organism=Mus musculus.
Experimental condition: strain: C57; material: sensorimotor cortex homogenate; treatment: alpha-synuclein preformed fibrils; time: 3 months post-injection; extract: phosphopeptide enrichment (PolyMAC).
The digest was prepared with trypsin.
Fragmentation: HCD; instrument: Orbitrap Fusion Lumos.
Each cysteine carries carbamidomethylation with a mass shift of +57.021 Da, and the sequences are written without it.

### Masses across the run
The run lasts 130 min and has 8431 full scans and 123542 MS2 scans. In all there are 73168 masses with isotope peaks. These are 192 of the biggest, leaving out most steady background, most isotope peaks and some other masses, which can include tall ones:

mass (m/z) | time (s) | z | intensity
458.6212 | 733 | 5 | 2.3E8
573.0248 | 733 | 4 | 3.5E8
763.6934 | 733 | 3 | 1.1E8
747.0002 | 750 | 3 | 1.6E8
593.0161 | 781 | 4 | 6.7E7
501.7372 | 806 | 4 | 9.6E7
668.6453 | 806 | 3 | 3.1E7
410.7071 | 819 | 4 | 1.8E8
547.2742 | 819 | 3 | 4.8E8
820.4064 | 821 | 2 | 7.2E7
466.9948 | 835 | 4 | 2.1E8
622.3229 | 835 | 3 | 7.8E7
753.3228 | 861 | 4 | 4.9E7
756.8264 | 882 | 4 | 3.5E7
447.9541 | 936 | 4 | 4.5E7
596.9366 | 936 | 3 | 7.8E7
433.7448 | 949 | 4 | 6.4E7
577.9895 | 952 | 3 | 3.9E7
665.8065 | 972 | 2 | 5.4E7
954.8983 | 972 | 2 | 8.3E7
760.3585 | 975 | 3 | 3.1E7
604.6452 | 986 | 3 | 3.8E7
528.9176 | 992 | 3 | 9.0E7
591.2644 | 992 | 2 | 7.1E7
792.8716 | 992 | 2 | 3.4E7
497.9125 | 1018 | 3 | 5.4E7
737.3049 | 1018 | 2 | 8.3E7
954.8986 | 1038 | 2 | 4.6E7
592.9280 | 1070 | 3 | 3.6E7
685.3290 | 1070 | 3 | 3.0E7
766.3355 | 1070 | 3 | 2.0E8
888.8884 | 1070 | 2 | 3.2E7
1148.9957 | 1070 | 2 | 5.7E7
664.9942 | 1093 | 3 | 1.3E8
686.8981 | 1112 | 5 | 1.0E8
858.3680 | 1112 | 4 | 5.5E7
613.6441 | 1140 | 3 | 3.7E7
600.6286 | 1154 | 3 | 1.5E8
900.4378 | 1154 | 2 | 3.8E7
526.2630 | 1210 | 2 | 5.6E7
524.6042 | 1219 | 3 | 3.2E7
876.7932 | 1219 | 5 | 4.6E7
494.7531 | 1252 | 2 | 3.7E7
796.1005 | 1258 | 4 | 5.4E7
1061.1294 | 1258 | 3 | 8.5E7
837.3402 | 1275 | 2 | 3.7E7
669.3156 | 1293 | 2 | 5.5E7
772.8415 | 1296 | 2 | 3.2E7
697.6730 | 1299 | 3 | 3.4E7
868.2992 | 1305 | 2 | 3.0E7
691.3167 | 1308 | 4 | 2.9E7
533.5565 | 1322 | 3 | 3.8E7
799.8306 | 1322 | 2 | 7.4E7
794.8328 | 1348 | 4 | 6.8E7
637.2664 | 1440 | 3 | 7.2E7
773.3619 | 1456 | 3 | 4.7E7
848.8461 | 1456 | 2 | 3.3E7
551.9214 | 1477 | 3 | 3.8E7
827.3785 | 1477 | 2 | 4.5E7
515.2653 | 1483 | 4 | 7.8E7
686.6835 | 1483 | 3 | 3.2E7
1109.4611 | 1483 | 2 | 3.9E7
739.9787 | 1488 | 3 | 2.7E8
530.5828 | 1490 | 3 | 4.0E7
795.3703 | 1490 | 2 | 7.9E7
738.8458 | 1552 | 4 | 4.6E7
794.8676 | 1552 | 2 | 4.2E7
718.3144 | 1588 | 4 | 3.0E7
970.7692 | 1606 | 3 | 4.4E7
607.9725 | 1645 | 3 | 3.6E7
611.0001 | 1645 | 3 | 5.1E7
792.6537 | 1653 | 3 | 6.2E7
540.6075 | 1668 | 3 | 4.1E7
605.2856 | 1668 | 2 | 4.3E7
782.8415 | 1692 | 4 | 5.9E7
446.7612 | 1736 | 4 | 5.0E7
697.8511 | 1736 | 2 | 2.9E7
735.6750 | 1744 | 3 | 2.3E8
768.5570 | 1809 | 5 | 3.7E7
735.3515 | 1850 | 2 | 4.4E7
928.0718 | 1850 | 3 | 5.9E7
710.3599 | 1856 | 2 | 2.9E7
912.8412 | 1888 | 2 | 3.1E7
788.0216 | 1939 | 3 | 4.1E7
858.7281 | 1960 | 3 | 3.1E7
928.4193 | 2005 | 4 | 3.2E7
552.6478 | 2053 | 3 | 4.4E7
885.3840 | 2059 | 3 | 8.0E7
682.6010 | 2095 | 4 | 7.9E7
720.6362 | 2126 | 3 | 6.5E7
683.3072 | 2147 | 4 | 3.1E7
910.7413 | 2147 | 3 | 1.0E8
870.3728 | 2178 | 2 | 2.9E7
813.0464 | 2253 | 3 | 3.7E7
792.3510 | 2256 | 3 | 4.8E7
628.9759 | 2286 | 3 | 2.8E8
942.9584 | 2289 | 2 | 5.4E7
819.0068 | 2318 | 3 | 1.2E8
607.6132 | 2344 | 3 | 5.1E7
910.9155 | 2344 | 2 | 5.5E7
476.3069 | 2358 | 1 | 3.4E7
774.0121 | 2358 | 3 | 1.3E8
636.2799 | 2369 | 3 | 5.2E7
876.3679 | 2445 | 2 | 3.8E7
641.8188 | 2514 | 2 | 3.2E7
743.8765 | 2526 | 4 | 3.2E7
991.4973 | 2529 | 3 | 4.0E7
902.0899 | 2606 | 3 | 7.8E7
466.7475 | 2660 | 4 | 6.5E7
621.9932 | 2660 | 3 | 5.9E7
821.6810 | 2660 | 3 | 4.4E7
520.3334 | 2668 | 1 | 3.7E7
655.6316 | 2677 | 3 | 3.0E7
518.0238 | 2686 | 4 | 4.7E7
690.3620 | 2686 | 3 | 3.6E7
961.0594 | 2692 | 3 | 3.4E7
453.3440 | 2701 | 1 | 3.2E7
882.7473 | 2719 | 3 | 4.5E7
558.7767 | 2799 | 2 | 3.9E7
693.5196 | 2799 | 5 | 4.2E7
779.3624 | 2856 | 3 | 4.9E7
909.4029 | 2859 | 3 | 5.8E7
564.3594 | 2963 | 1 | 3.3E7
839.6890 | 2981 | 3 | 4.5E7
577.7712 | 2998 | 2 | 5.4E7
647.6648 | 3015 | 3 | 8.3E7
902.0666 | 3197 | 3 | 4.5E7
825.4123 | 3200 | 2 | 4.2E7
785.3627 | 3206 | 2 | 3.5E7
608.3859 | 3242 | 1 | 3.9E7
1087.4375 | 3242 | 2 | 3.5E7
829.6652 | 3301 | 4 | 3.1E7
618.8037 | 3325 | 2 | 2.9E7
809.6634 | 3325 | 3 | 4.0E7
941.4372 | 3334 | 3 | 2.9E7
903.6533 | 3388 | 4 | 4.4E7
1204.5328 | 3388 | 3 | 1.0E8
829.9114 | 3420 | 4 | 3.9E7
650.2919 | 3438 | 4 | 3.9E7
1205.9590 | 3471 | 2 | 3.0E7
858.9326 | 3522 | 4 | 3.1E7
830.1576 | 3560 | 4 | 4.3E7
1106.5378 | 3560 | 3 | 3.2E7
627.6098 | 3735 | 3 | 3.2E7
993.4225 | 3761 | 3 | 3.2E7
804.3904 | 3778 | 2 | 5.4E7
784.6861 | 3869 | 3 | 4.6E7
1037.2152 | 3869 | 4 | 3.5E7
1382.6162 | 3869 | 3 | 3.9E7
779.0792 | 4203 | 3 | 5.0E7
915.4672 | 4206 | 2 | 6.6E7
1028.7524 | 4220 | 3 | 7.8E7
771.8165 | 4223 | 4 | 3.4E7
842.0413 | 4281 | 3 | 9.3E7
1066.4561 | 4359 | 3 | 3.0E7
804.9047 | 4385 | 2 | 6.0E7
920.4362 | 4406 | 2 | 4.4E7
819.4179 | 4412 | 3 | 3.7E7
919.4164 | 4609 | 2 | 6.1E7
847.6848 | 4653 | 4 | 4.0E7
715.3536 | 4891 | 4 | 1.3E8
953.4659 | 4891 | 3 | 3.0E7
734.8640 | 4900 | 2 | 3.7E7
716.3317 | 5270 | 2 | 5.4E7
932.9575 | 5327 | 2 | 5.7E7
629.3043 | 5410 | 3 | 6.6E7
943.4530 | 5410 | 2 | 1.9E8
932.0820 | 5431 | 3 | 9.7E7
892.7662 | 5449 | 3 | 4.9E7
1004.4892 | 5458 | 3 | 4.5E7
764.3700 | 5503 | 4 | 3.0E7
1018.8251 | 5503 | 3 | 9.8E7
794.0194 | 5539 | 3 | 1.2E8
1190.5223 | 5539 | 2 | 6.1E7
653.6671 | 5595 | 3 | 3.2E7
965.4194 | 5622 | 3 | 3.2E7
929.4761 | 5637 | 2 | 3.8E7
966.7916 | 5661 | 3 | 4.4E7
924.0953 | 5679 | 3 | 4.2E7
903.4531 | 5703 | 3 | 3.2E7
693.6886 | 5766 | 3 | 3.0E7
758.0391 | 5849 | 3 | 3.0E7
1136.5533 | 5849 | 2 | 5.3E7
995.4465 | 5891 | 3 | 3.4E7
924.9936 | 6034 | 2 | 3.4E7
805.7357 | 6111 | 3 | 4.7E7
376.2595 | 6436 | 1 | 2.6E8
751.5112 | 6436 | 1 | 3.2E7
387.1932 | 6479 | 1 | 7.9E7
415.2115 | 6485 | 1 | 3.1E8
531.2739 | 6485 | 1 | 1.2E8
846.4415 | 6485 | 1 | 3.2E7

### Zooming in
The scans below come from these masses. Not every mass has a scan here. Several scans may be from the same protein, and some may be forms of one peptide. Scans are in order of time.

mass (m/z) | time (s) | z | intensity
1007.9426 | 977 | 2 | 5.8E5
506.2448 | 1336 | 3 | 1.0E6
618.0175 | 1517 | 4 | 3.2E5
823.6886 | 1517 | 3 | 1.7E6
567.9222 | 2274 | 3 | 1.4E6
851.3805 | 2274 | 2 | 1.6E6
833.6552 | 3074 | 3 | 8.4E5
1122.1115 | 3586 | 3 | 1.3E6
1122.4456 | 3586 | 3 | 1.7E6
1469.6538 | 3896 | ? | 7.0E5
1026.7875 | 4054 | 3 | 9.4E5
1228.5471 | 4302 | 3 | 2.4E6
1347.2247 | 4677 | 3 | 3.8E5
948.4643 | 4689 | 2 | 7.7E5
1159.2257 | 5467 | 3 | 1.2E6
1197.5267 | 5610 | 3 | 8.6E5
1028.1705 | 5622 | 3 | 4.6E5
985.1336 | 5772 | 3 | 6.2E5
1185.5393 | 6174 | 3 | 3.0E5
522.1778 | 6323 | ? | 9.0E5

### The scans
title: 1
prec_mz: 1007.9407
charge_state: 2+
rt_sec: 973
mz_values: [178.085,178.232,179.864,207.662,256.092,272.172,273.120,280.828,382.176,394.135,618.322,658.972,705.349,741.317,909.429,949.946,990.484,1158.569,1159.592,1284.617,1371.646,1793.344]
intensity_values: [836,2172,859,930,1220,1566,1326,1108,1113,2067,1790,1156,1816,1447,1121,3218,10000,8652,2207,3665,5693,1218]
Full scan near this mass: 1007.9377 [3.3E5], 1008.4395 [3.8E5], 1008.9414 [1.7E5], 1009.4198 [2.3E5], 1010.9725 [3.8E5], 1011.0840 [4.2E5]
Peak labels:
  272.172 y2 +PR
  618.322 y6
  705.349 y7 +S
  990.484 y10 +PST
  1158.569 y12 +PA
  273.120 b3 +QGS
  1284.617 y14-H3PO4
  1371.646 y15-H3PO4
  256.092 b3-NH3
Sequence: QGSSSVSGS(+79.97)PAPSTSGTSTPR
Conf.: 90%

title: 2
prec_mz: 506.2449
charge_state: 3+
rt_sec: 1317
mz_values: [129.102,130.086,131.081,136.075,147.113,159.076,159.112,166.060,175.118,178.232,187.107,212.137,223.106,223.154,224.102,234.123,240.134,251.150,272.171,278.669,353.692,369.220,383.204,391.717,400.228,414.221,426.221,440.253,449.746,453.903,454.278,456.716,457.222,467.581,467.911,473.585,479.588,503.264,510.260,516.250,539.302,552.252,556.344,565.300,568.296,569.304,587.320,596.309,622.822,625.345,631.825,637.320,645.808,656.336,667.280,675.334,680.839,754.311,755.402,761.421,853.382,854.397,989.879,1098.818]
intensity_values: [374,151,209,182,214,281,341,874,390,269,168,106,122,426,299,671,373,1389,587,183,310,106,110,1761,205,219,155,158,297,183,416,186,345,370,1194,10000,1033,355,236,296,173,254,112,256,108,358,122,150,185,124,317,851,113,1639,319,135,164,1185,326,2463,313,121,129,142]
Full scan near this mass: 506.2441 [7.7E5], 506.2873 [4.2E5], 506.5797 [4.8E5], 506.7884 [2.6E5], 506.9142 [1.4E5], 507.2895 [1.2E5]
Peak labels:
  175.118 y1 +R
  400.228 y4 +APG
  278.669 y5^2 +R
  391.717 y7^2 +PE
  552.252 y10^2 +PGS(+79.97)
  414.221 b3 +RAW
  568.296 b5 +PG
  383.204 y4-NH3
  539.302 y5-NH3
  426.221 y8-H3PO4^2
  503.264 y10-H3PO4^2
  596.309 y11-H3PO4^2
  631.825 y12-H3PO4^2
  637.320 b6-H3PO4
  510.260 b9-H3PO4^2
  622.822 b12-H3PO4^2
  473.585 precursor-H3PO4^3
Sequence: RAWPGS(+79.97)PERAPGR
Conf.: 99%

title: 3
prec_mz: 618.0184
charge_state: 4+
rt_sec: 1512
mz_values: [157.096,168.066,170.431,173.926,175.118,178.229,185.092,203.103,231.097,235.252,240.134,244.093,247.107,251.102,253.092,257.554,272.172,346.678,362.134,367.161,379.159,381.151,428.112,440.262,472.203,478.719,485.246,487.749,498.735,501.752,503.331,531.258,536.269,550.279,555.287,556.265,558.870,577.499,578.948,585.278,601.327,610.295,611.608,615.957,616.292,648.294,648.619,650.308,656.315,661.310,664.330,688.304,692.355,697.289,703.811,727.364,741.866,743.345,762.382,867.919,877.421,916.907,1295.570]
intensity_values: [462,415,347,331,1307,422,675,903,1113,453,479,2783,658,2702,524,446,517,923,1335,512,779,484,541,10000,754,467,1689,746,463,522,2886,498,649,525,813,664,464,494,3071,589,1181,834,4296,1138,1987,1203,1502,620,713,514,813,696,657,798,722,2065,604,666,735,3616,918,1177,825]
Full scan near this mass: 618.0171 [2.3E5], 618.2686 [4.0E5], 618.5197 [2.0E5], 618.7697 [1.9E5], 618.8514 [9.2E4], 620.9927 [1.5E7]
Peak labels:
  175.118 y1 +R
  272.172 y2 +P
  440.262 y4 +PA
  555.287 y5 +D
  692.355 y6 +H
  346.678 y6^2
  877.421 y9 +GGA
  487.749 y10^2 +P
  536.269 y11^2 +P
  727.364 y14^2 +PRE
  485.246 y14^3
  916.907 y17^2 +PDS(+79.97)
  611.608 y17^3
  688.304 y19^3 +TE
  244.093 b3 +GAD
  867.919 y17-H3PO4^2
  203.103 int(TE-CO)
  231.097 int(TE)
  253.092 int(HD)
  381.151 int(GAHD)
Sequence: GADYTEPDS(+79.97)PREPPGGAHDPAPR
Conf.: 99%

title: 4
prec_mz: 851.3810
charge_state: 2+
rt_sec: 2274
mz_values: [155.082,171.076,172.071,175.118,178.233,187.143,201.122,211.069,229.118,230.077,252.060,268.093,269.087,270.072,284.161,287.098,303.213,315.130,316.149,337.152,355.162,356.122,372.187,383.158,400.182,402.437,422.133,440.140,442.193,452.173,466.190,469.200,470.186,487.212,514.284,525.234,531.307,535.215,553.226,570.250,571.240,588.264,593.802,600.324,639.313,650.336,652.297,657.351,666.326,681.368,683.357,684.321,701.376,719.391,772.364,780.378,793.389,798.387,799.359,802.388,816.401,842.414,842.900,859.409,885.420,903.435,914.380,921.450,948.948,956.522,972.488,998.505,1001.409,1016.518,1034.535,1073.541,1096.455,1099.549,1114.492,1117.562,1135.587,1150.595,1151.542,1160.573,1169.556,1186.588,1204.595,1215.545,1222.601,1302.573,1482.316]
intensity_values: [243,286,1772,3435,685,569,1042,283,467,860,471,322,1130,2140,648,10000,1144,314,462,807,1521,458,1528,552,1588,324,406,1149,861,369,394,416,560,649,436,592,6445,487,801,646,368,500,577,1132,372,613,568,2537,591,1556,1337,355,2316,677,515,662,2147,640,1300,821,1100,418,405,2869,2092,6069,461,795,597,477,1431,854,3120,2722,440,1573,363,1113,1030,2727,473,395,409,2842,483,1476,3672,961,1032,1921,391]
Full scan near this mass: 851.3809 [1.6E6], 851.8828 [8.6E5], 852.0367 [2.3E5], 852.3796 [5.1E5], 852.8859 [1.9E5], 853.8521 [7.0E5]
Peak labels:
  175.118 y1 +R
  303.213 y2 +K
  531.307 y4 +PM
  799.359 y6 +TS(+79.97)
  914.380 y7 +D
  1001.409 y8 +S
  1114.492 y9 +I
  1215.545 y10 +T
  1302.573 y11 +S
  172.071 b2 +GN
  287.098 b3 +D
  400.182 b4 +L
  487.212 b5 +S
  588.264 b6 +T
  514.284 y4-NH3
  600.324 y5-H3PO4
  701.376 y6-H3PO4
  816.401 y7-H3PO4
  903.435 y8-H3PO4
  1016.518 y9-H3PO4
  1117.562 y10-H3PO4
  1204.595 y11-H3PO4
  269.087 b3-H2O
  270.072 b3-NH3
  383.158 b4-NH3
  469.200 b5-H2O
  470.186 b5-NH3
  570.250 b6-H2O
  571.240 b6-NH3
  684.321 b7-NH3
  372.187 a4
  802.388 precursor-H3PO4^2
  201.122 int(LS)
  229.118 int(DL)
  230.077 int(ND)
  316.149 int(DLS)
Sequence: GNDLSTISDTS(+79.97)PMKR
Conf.: 98%

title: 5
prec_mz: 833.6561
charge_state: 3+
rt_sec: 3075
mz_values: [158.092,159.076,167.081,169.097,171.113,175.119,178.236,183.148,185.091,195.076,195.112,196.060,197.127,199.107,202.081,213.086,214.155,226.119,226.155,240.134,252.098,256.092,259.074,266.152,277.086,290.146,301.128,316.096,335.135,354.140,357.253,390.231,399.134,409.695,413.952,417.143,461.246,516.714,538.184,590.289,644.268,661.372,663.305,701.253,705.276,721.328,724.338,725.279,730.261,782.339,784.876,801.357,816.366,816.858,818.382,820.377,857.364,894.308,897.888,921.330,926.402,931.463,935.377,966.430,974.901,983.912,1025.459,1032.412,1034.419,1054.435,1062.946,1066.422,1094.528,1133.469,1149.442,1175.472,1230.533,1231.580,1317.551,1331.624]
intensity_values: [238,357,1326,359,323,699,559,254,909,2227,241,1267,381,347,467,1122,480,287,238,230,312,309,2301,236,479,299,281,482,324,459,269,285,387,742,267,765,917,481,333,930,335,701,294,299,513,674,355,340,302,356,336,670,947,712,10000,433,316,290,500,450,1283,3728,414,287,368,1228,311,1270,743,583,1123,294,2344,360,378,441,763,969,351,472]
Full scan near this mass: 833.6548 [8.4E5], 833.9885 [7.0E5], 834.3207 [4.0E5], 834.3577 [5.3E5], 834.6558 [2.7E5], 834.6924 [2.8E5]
Peak labels:
  175.119 y1 +R
  461.246 y4 +GQT
  590.289 y5 +E
  721.328 y6 +M
  818.382 y7 +P
  409.695 y7^2
  931.463 y8 +L
  1094.528 y9 +Y
  1231.580 y10 +H
  724.338 y12^2 +SE
  277.086 b2 +EM(+15.99)
  158.092 y1-NH3
  801.357 y7-NH3
  816.366 y14-H3PO4^2
  897.888 y15-H3PO4^2
  926.402 y16-H3PO4^2
  983.912 y17-H3PO4^2
  1062.946 y19-H3PO4^2
  213.086 b2-CH4SO
  259.074 b2-H2O
  316.096 b3-H2O
  417.143 b4-H2O
  159.076 int(GT)
  301.128 int(HY)
  354.140 int(SEH)
  644.268 int(PMEGQT)
Sequence: EM(+15.99)GTDGYS(+79.97)DSEHYLPMEGQTR
Conf.: 95%

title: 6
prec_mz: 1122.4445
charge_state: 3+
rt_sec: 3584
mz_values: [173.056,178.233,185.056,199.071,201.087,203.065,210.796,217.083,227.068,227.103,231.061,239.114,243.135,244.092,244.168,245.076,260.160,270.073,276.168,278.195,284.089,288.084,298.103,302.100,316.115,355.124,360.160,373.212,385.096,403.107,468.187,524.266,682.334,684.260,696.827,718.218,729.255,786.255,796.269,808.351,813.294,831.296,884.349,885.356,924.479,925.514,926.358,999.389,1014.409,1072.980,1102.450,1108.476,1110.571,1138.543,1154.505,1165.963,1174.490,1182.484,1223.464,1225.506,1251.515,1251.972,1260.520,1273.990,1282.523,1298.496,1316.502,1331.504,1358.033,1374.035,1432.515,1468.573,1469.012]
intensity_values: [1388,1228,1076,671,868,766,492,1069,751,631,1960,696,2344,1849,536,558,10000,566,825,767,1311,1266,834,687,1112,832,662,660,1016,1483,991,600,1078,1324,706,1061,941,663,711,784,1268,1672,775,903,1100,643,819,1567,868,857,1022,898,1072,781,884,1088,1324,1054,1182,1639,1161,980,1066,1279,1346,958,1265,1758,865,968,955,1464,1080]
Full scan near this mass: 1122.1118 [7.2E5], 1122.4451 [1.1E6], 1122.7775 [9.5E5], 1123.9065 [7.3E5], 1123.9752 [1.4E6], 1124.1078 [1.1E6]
Peak labels:
  260.160 y2 +LQ
  231.061 b2 +DD
  288.084 b3 +G
  403.107 b4 +D
  718.218 b7 +EEG
  831.296 b8 +L
  1182.484 b11 +LTH
  885.356 b16^2
  1165.963 b20^2
  1223.464 b21^2 +D
  1273.990 b22^2 +T
  1331.504 b23^2 +D
  243.135 y2-NH3
  270.073 b3-H2O
  385.096 b4-H2O
  813.294 b8-H2O
  926.358 b9-H2O
  1251.515 b12-H2O
  1174.490 b21-H3PO4^2
  1282.523 b23-H3PO4^2
  1358.033 b24-H2O^2
  1468.573 b27-H3PO4^2
  203.065 a2
  173.056 int(DG)
  199.071 int(SE-H2O)
  201.087 int(AE)
  217.083 int(SE)
  227.068 int(DE-H2O)
  239.114 int(TH)
  244.092 int(QD)
  245.076 int(DE)
  284.089 int(GDE-H2O)
  298.103 int(EEG-H2O)
  302.100 int(GDE)
  316.115 int(EEG)
Sequence: DDGDEEGLLTHSEEELEHS(+79.97)QDTDAEDGALQ isolated at M+1
Conf.: 45%
Other candidates: DDGDEEGLLTHS(+79.97)EEELEHSQDTDAEDGALQ isolated at M+1, probability 35%; DDGDEEGLLT(+79.97)HSEEELEHSQDTDAEDGALQ isolated at M+1, probability 10%
Too few site-determining ions to place the modification firmly.

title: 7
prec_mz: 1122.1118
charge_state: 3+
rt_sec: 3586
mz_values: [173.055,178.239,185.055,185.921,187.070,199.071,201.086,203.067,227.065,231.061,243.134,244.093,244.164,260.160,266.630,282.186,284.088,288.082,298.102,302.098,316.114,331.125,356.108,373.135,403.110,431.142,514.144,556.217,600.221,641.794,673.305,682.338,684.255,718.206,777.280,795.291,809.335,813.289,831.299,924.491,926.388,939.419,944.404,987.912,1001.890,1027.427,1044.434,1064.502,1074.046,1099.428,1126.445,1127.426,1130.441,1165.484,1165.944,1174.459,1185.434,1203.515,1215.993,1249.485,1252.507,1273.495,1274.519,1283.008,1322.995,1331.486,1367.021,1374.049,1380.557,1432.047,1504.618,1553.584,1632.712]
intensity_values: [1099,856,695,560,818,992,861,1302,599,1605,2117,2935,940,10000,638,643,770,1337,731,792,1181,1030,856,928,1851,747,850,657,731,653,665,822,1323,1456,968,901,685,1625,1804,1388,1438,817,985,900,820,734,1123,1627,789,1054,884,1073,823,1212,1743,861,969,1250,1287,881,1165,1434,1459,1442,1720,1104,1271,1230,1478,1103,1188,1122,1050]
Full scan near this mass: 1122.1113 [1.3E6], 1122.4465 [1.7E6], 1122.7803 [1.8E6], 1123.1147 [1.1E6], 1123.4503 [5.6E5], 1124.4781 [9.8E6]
Peak labels:
  260.160 y2 +LQ
  231.061 b2 +DD
  288.082 b3 +G
  403.110 b4 +D
  831.299 b8
  1165.944 b20^2
  1367.021 b24^2
  243.134 y2-NH3
  514.144 b5-H2O
  813.289 b8-H2O
  1027.427 b10-H2O
  1380.557 b13-H3PO4
  795.291 b14-H2O^2
  1322.995 b23-NH3^2
  203.067 a2
  244.093 int(DGA)
  284.088 int(GDE-H2O)
  298.102 int(EEG-H2O)
  302.098 int(GDE)
  316.114 int(EEG)
  331.125 int(SQD)
  373.135 int(AEDG)
  431.142 int(GDEE)
Sequence: DDGDEEGLLTHS(+79.97)EEELEHSQDTDAEDGALQ
Conf.: 40%
Other candidates: DDGDEEGLLT(+79.97)HSEEELEHSQDTDAEDGALQ, probability 25%; DDGDEEGLLTHSEEELEHS(+79.97)QDTDAEDGALQ, probability 20%
Too few site-determining ions to place the modification firmly.

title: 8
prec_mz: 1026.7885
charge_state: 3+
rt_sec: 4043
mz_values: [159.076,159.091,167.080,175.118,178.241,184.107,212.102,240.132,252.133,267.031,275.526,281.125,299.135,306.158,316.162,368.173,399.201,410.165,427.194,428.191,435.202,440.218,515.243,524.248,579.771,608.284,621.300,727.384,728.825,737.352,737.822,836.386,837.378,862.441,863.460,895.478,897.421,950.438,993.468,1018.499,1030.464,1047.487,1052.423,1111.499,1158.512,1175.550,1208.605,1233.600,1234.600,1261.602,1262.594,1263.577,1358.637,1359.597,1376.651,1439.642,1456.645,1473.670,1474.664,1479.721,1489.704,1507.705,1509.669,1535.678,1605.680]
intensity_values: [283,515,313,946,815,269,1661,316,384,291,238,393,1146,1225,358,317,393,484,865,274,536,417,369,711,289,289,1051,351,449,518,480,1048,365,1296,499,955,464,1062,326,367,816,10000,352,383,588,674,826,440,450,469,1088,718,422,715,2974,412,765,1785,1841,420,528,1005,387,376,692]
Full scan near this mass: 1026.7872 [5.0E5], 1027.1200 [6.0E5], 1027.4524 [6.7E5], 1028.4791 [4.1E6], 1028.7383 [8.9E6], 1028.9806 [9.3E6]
Peak labels:
  175.118 y1 +R
  306.158 y2 +M
  435.202 y3 +E
  621.300 y5 +SV
  836.386 y7 +SQ
  950.438 y8 +N
  1047.487 y9 +P
  524.248 y9^2
  1175.550 y10 +Q
  1262.594 y11 +S
  1473.670 y13 +PN
  737.352 y13^2
  1233.600 y22^2
  159.076 b2 +TG
  1052.423 b9
  1359.597 b12 +PPI
  1474.664 b13 +D
  737.822 b13^2
  1605.680 b14 +M
  1030.464 y9-NH3
  515.243 y9-H2O^2
  1158.512 y10-NH3
  579.771 y10-NH3^2
  1358.637 y12-H2O
  428.191 b4-H2O
  897.421 b8-H3PO4
  1376.651 b13-H3PO4
  1456.645 b13-H2O
  728.825 b13-H2O^2
  1507.705 b14-H3PO4
  184.107 int(PN-CO)
  212.102 int(PN)
  252.133 int(GPP)
  281.125 int(PNS-H2O)
  299.135 int(PNS)
  427.194 int(PNSQ)
  159.091 immonium W
Sequence: TGTWS(+79.97)PERGPPIDMPNSQPNSQSVEMR
Conf.: 80%
Other candidates: TGT(+79.97)WSPERGPPIDMPNSQPNSQSVEMR, probability 20%
Too few site-determining ions to place the modification firmly.

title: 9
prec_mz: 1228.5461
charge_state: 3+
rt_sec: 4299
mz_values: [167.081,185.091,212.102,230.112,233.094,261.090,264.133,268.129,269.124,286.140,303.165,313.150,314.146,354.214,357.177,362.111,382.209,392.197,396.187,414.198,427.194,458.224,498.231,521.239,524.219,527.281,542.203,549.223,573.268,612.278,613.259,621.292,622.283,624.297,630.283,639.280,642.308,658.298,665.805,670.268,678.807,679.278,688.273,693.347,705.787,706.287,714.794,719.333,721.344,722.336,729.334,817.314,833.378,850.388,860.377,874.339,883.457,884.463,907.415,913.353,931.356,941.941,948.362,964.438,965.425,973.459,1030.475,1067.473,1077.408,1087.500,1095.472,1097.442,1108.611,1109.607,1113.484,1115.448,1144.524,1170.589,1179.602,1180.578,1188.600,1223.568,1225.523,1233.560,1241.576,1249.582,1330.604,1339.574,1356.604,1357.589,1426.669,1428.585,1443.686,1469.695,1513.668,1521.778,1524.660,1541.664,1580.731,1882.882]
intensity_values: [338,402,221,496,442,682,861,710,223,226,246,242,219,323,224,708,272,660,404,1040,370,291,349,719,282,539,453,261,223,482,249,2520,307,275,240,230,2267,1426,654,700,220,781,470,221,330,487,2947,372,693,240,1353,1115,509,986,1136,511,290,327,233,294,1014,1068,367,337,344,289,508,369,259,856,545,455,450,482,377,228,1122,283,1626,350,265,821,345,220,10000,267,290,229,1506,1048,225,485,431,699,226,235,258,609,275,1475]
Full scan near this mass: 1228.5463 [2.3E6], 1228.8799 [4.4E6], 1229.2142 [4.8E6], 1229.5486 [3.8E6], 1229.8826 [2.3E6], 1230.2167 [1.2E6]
Peak labels:
  392.197 y4
  521.239 y5 +E
  658.298 y6 +H
  729.334 y7 +A
  860.377 y8 +M
  973.459 y9 +L
  1030.475 y10 +G
  1087.500 y11 +G
  1144.524 y12 +G
  1241.576 y13 +P
  621.292 y13^2
  1356.604 y14 +D
  678.807 y14^2
  1469.695 y15 +L
  1882.882 y19
  941.941 y19^2
  261.090 b2 +ME
  948.362 b8
  1223.568 y13-H2O
  1339.574 y14-NH3
  1580.731 y16-NH3
  524.219 b5-H3PO4
  233.094 a2
  167.081 int(PS-H2O)
  185.091 int(PS)
  212.102 int(GGP)
  230.112 int(TQ)
  268.129 int(PST-H2O)
  269.124 int(PGGG)
  286.140 int(PST)
  313.150 int(PSQ)
  314.146 int(QNA)
  357.177 int(QLD)
  362.111 int(PPS(+79.97))
  382.209 int(PGGGL)
  414.198 int(PSTQ)
  427.194 int(PSQN)
  458.224 int(TQLD)
  498.231 int(PSQNA)
  527.281 int(PSTQL)
  642.308 int(PSTQLD)
  688.273 int(PPS(+79.97)PTQ)
Sequence: MEPPS(+79.97)PTQEGGPSQNALPSTQLDPGGGLMAHEGGMK
Conf.: 55%
Other candidates: MEPPSPT(+79.97)QEGGPSQNALPSTQLDPGGGLMAHEGGMK, probability 20%; MEPPSPTQEGGPS(+79.97)QNALPSTQLDPGGGLMAHEGGMK, probability 15%
Too few site-determining ions to place the modification firmly.

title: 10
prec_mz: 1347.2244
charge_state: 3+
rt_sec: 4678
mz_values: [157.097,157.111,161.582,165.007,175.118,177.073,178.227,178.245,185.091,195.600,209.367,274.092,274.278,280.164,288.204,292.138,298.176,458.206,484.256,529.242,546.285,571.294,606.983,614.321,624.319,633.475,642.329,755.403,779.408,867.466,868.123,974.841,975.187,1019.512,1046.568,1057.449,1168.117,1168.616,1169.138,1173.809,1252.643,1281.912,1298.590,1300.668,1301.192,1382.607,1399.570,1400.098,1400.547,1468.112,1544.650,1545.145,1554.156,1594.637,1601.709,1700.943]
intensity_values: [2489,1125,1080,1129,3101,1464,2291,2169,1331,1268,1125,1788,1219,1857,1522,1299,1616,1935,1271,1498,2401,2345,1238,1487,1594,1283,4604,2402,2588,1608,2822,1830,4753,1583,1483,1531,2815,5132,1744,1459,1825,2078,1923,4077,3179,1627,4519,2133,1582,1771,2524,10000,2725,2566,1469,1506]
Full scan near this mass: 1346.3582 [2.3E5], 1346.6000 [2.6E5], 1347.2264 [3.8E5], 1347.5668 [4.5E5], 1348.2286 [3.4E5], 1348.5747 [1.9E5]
Peak labels:
  175.118 y1 +R
  288.204 y2 +L
  546.285 y4 +EE
  185.091 b2 +SP
  298.176 b3 +L
  458.206 b4 +C
  571.294 b5 +L
  642.329 b6 +A
  755.403 b7 +L
  1399.570 y24-H3PO4^2
  280.164 b3-H2O
  624.319 b6-H2O
  1468.112 b27-H2O^2
  157.097 a2
  292.138 int(PGH)
  484.256 int(PLCL)
Sequence: SPLCLALPGHPGALEGRPEEDEDTEDS(+79.97)EES(+79.97)DEELR isolated at M+1
Conf.: 55%
Other candidates: SPLCLALPGHPGALEGRPEEDEDT(+79.97)EDS(+79.97)EESDEELR isolated at M+1, probability 20%; SPLCLALPGHPGALEGRPEEDEDT(+79.97)EDSEES(+79.97)DEELR isolated at M+1, probability 10%
Too few site-determining ions to place the modification firmly.

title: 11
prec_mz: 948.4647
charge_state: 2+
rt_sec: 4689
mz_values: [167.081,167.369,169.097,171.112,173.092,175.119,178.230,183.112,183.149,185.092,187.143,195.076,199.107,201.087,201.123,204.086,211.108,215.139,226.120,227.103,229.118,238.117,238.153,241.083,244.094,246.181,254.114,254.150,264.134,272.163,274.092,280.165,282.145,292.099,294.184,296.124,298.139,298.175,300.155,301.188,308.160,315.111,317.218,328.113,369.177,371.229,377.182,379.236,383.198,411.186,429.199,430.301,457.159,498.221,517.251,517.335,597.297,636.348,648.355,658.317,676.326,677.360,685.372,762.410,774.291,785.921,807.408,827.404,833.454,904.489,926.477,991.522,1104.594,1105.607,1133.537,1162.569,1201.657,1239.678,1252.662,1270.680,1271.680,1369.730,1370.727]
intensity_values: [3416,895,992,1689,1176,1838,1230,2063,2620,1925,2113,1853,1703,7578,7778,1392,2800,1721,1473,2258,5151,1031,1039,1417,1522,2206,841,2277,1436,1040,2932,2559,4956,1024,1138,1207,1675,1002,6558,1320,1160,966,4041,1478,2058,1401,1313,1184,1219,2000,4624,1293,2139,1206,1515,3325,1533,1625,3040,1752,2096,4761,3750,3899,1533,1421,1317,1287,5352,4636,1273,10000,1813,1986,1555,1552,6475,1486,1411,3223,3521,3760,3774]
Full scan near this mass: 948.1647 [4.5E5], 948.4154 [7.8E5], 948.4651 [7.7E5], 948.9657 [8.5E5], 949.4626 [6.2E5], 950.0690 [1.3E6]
Peak labels:
  246.181 y2 +VK
  317.218 y3 +A
  430.301 y4 +I
  517.335 y5 +S
  762.410 y7 +NM
  833.454 y8 +A
  904.489 y9 +A
  991.522 y10 +S
  1201.657 y12 +PL
  229.118 b2 +EV
  300.155 b3 +A
  429.199 b4 +E
  1270.680 y13-H3PO4
  676.326 y13-NH3^2
  685.372 y14-H3PO4^2
  211.108 b2-H2O
  282.145 b3-H2O
  411.186 b4-H2O
  201.123 a2
  272.163 a3
  171.112 int(VA)
  173.092 int(AE-CO)
  201.087 int(AE)
  280.165 int(PLS-H2O)
  298.175 int(PLS)
  371.229 int(SIAV)
  1271.680 y13-H3PO4 M+1
Sequence: EVAEVS(+79.97)PLSAANMSIAVK
Conf.: 99%

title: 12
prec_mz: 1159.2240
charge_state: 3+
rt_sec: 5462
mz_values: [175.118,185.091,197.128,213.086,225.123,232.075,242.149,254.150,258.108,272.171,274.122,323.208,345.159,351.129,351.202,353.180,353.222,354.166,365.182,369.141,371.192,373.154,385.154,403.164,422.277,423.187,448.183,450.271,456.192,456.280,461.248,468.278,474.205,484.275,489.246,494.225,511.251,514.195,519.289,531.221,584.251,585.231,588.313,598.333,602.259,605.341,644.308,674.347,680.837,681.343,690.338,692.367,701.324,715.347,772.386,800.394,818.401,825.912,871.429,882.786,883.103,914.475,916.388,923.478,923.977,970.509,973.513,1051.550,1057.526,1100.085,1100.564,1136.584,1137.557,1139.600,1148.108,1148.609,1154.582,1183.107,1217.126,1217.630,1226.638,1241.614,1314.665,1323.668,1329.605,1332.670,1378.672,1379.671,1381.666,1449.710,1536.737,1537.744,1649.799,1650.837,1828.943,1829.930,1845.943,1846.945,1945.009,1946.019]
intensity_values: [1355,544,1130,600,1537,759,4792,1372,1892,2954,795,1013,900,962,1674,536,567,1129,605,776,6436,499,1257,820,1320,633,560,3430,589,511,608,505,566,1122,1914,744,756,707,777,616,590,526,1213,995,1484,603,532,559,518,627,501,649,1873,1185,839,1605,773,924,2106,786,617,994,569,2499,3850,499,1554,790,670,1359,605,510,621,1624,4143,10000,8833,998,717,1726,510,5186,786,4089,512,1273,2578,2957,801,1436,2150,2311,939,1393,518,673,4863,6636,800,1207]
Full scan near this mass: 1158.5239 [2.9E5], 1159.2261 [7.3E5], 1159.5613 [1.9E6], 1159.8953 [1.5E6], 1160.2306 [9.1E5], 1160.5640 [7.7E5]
Peak labels:
  175.118 y1 +R
  598.333 y4 +YFI
  871.429 y7 +GSE
  1057.526 y9 +SV
  1154.582 y10 +P
  1241.614 y11 +S
  1378.672 y12 +H
  1449.710 y13 +A
  1536.737 y14 +S
  1845.943 y17 +PVL
  923.478 y17^2
  1945.009 y18 +V
  1148.108 y22^2
  242.149 b2 +LQ
  371.192 b3 +E
  484.275 b4 +L
  644.308 b5 +C
  715.347 b6 +A
  1137.557 y10-NH3
  680.837 y12-H2O^2
  914.475 y17-H2O^2
  1139.600 y22-NH3^2
  225.123 b2-NH3
  353.180 b3-H2O
  354.166 b3-NH3
  456.280 a4
  254.150 int(PGV)
  345.159 int(LCA)
  351.202 int(PPGV)
  385.154 int(ELC-H2O)
  403.164 int(ELC)
  450.271 int(PPGVV)
  468.278 int(PVLSA)
  531.221 int(QELC)
  605.341 int(PVLSAH)
  681.343 y12-H2O^2 M+1
  923.977 y17^2 M+1
  1148.609 y22^2 M+1
  1379.671 y12 M+1
  1537.744 y14 M+1
  1846.945 y17 M+1
  1946.019 y18 M+1
Sequence: LQELCAPDSS(+79.97)PPGVVPVLSAHSPSVGSEYFIR
Conf.: 80%
Other candidates: LQELCAPDS(+79.97)SPPGVVPVLSAHSPSVGSEYFIR, probability 20%
Too few site-determining ions to place the modification firmly.

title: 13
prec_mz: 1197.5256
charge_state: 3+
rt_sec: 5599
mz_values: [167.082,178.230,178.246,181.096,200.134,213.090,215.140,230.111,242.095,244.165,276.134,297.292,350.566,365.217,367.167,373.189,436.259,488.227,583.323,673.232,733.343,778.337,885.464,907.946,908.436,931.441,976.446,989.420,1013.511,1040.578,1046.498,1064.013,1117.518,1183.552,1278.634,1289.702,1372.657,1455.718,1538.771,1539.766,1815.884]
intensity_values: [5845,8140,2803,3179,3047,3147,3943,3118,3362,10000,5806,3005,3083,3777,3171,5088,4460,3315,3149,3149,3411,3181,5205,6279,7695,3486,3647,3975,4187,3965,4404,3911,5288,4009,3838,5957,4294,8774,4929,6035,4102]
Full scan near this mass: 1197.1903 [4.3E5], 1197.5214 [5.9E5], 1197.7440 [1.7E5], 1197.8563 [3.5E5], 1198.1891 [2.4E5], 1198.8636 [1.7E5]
Peak labels:
  365.217 y3 +AFK
  436.259 y4 +A
  583.323 y5 +F
  1046.498 y10
  1117.518 y11 +A
  1455.718 y14 +PIQ
  931.441 y17^2 +PKT(+79.97)
  276.134 b3 +AGF
  1538.771 y15-H3PO4
  1539.766 y15-H3PO4 M+1
Sequence: AGFQTEDFSLYACAS(+79.97)PKT(+79.97)PIQAGGYGEFAAFK isolated at M+1
Conf.: 60%
Other candidates: AGFQTEDFS(+79.97)LYACASPKT(+79.97)PIQAGGYGEFAAFK isolated at M+1, probability 15%; AGFQTEDFSLY(+79.97)ACASPKT(+79.97)PIQAGGYGEFAAFK isolated at M+1, probability 5%
Too few site-determining ions to place the modification firmly.

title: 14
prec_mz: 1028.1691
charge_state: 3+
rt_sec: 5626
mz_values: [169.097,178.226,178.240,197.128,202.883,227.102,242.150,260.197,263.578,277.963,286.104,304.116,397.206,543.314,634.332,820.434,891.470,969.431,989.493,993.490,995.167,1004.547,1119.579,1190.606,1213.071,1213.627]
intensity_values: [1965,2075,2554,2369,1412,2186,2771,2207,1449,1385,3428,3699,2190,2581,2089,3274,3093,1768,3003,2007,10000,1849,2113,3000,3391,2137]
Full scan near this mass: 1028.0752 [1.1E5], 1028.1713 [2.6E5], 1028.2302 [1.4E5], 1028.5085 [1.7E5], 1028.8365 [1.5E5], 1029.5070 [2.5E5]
Peak labels:
  634.332 y6
  820.434 y8 +SV
  891.470 y9 +A
  1004.547 y10 +I
  1119.579 y11 +D
  1190.606 y12 +A
  995.167 precursor-H3PO4^3
Sequence: KS(+79.97)KTDLLNPEEAEDQLADIASVGSPFAR isolated at M+1
Conf.: 35%
Other candidates: KSKT(+79.97)DLLNPEEAEDQLADIASVGSPFAR isolated at M+1, probability 20%
Too few site-determining ions to place the modification firmly.

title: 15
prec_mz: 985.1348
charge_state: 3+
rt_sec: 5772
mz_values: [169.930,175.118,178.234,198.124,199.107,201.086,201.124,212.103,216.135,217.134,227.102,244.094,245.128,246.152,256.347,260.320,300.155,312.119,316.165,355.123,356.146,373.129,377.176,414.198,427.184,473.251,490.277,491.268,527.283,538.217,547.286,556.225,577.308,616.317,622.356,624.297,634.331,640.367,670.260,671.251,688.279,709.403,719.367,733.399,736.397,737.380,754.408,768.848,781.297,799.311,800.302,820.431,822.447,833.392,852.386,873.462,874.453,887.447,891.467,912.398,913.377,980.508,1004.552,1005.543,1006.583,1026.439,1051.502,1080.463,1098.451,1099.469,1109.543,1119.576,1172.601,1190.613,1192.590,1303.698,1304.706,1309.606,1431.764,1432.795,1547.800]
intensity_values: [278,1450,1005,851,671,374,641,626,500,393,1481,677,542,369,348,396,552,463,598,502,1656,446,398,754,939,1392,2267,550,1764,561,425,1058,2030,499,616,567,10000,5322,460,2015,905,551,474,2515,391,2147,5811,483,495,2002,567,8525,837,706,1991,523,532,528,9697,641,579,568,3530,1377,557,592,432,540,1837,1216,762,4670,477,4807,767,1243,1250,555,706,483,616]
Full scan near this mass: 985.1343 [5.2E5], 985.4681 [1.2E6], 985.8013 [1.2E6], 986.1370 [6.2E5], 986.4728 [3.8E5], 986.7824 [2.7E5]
Peak labels:
  175.118 y1 +R
  246.152 y2 +A
  490.277 y4 +PF
  577.308 y5 +S
  634.331 y6 +G
  733.399 y7 +V
  820.431 y8 +S
  891.467 y9 +A
  1004.552 y10 +I
  1119.576 y11 +D
  1190.613 y12 +A
  1303.698 y13 +L
  1431.764 y14 +Q
  1051.502 y20^2
  216.135 b2 +SK
  852.386 b7
  473.251 y4-NH3
  616.317 y6-H2O
  873.462 y9-H2O
  1172.601 y12-H2O
  198.124 b2-H2O
  199.107 b2-NH3
  414.198 b4-H3PO4
  527.283 b5-H3PO4
  640.367 b6-H3PO4
  754.408 b7-H3PO4
  980.508 b9-H3PO4
  1109.543 b10-H3PO4
  833.392 b15-H3PO4^2
  201.086 int(EA)
  212.103 int(NP)
  217.134 int(PF-CO)
  227.102 int(PE)
  244.094 int(DQ)
  245.128 int(PF)
  300.155 int(LAD)
  316.165 int(PFA)
  356.146 int(PEE)
  427.184 int(PEEA)
  556.225 int(PEEAE)
  671.251 int(PEEAED)
  1304.706 y13 M+1
Sequence: SKT(+79.97)DLLNPEEAEDQLADIASVGSPFAR
Conf.: 75%
Other candidates: S(+79.97)KTDLLNPEEAEDQLADIASVGSPFAR, probability 20%
Too few site-determining ions to place the modification firmly.

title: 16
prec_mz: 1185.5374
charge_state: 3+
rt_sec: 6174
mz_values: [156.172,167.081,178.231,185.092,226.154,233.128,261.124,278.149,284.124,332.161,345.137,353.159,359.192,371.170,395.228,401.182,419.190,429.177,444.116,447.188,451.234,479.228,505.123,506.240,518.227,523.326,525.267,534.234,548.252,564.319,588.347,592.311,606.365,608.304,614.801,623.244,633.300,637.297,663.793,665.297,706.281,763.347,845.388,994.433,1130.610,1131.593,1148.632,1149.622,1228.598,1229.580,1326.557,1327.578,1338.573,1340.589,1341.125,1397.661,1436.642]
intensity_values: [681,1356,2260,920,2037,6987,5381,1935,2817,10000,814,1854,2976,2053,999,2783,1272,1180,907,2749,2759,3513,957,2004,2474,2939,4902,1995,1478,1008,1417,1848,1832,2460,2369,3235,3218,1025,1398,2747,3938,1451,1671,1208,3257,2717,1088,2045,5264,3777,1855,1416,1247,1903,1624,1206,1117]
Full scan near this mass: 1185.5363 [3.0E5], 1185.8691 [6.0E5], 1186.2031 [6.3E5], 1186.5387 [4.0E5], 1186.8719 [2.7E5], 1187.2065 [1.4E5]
Peak labels:
  359.192 y3 +PKD
  623.244 y5 +PS(+79.97)
  663.793 y11^2
  1340.589 y22^2
  284.124 b3 +DAP
  447.188 b4 +Y
  518.227 b5 +A
  665.297 b6 +F
  525.267 y5-H3PO4
  706.281 y6-H3PO4
  1228.598 y11-H3PO4
  614.801 y11-H3PO4^2
  1436.642 y24-H2O^2
  429.177 b4-H2O
  419.190 a4
  637.297 a6
  332.161 int(APY)
  353.159 int(PSW-H2O)
  371.170 int(PSW)
  395.228 int(PPLS)
  479.228 int(PYAF)
  523.326 int(PPLSK)
  534.234 int(PSWY)
  592.311 int(PYAFL)
  633.300 int(PSWYV)
Sequence: DAPYAFLPSWYVETMTQDLPPLSKT(+79.97)PS(+79.97)PKD
Conf.: 80%
Other candidates: DAPYAFLPSWYVETMTQDLPPLS(+79.97)KTPS(+79.97)PKD, probability 10%
Too few site-determining ions to place the modification firmly.

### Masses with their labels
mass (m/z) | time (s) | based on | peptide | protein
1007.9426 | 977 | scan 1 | QGSSSVSGS(+79.97)PAPSTSGTSTPR | Cacna1a
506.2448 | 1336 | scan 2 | RAWPGS(+79.97)PERAPGR | Cacna1a
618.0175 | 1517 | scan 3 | GADYTEPDS(+79.97)PREPPGGAHDPAPR | Cacna1a
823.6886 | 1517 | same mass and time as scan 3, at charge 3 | GADYTEPDS(+79.97)PREPPGGAHDPAPR | Cacna1a
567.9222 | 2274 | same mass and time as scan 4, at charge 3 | GNDLSTISDTS(+79.97)PMKR | Cacna1a
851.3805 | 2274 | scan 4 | GNDLSTISDTS(+79.97)PMKR | Cacna1a
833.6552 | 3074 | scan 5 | EM(+15.99)GTDGYS(+79.97)DSEHYLPMEGQTR | Cacna1a
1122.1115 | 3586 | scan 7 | DDGDEEGLLTHS(+79.97)EEELEHSQDTDAEDGALQ (site uncertain) | Raly
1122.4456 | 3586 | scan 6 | DDGDEEGLLTHSEEELEHS(+79.97)QDTDAEDGALQ isolated at M+1 (site uncertain) | Raly
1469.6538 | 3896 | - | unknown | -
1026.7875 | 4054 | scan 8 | TGTWS(+79.97)PERGPPIDMPNSQPNSQSVEMR (site uncertain) | Cacna1a
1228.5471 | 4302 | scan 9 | MEPPS(+79.97)PTQEGGPSQNALPSTQLDPGGGLMAHEGGMK (site uncertain) | Cacna1a
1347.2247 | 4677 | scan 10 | SPLCLALPGHPGALEGRPEEDEDTEDS(+79.97)EES(+79.97)DEELR isolated at M+1 (site uncertain) | Aatk
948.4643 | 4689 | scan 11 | EVAEVS(+79.97)PLSAANMSIAVK | Cacna1a
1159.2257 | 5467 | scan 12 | LQELCAPDSS(+79.97)PPGVVPVLSAHSPSVGSEYFIR (site uncertain) | Aatk
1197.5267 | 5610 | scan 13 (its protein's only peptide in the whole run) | AGFQTEDFSLYACAS(+79.97)PKT(+79.97)PIQAGGYGEFAAFK isolated at M+1 (site uncertain) | Braf (rests on one peptide)
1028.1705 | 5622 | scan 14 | KS(+79.97)KTDLLNPEEAEDQLADIASVGSPFAR isolated at M+1 (only a guess) | Cacna1a, if the peptide is right
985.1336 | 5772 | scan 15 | SKT(+79.97)DLLNPEEAEDQLADIASVGSPFAR (site uncertain) | Cacna1a
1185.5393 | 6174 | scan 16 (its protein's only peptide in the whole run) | DAPYAFLPSWYVETMTQDLPPLSKT(+79.97)PS(+79.97)PKD (site uncertain) | Dxo (rests on one peptide)
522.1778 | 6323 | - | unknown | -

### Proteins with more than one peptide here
- Scans 1, 2, 3, 4, 5, 8, 9, 11 and 15: 9 peptides of Voltage-dependent P/Q-type calcium channel subunit alpha-1A (Cacna1a, P97445). These scans cover residues 431-457, 747-764, 862-874, 1942-1977, 1994-2041, 2061-2075, 2212-2232 and 2295-2317 of its 2368 residues. Scan 14 may belong here too.
- Scans 10 and 12: 2 peptides of Serine/threonine-protein kinase LMTK1 (Aatk, Q80YE4). These scans cover residues 507-538 and 1133-1167 of its 1365 residues.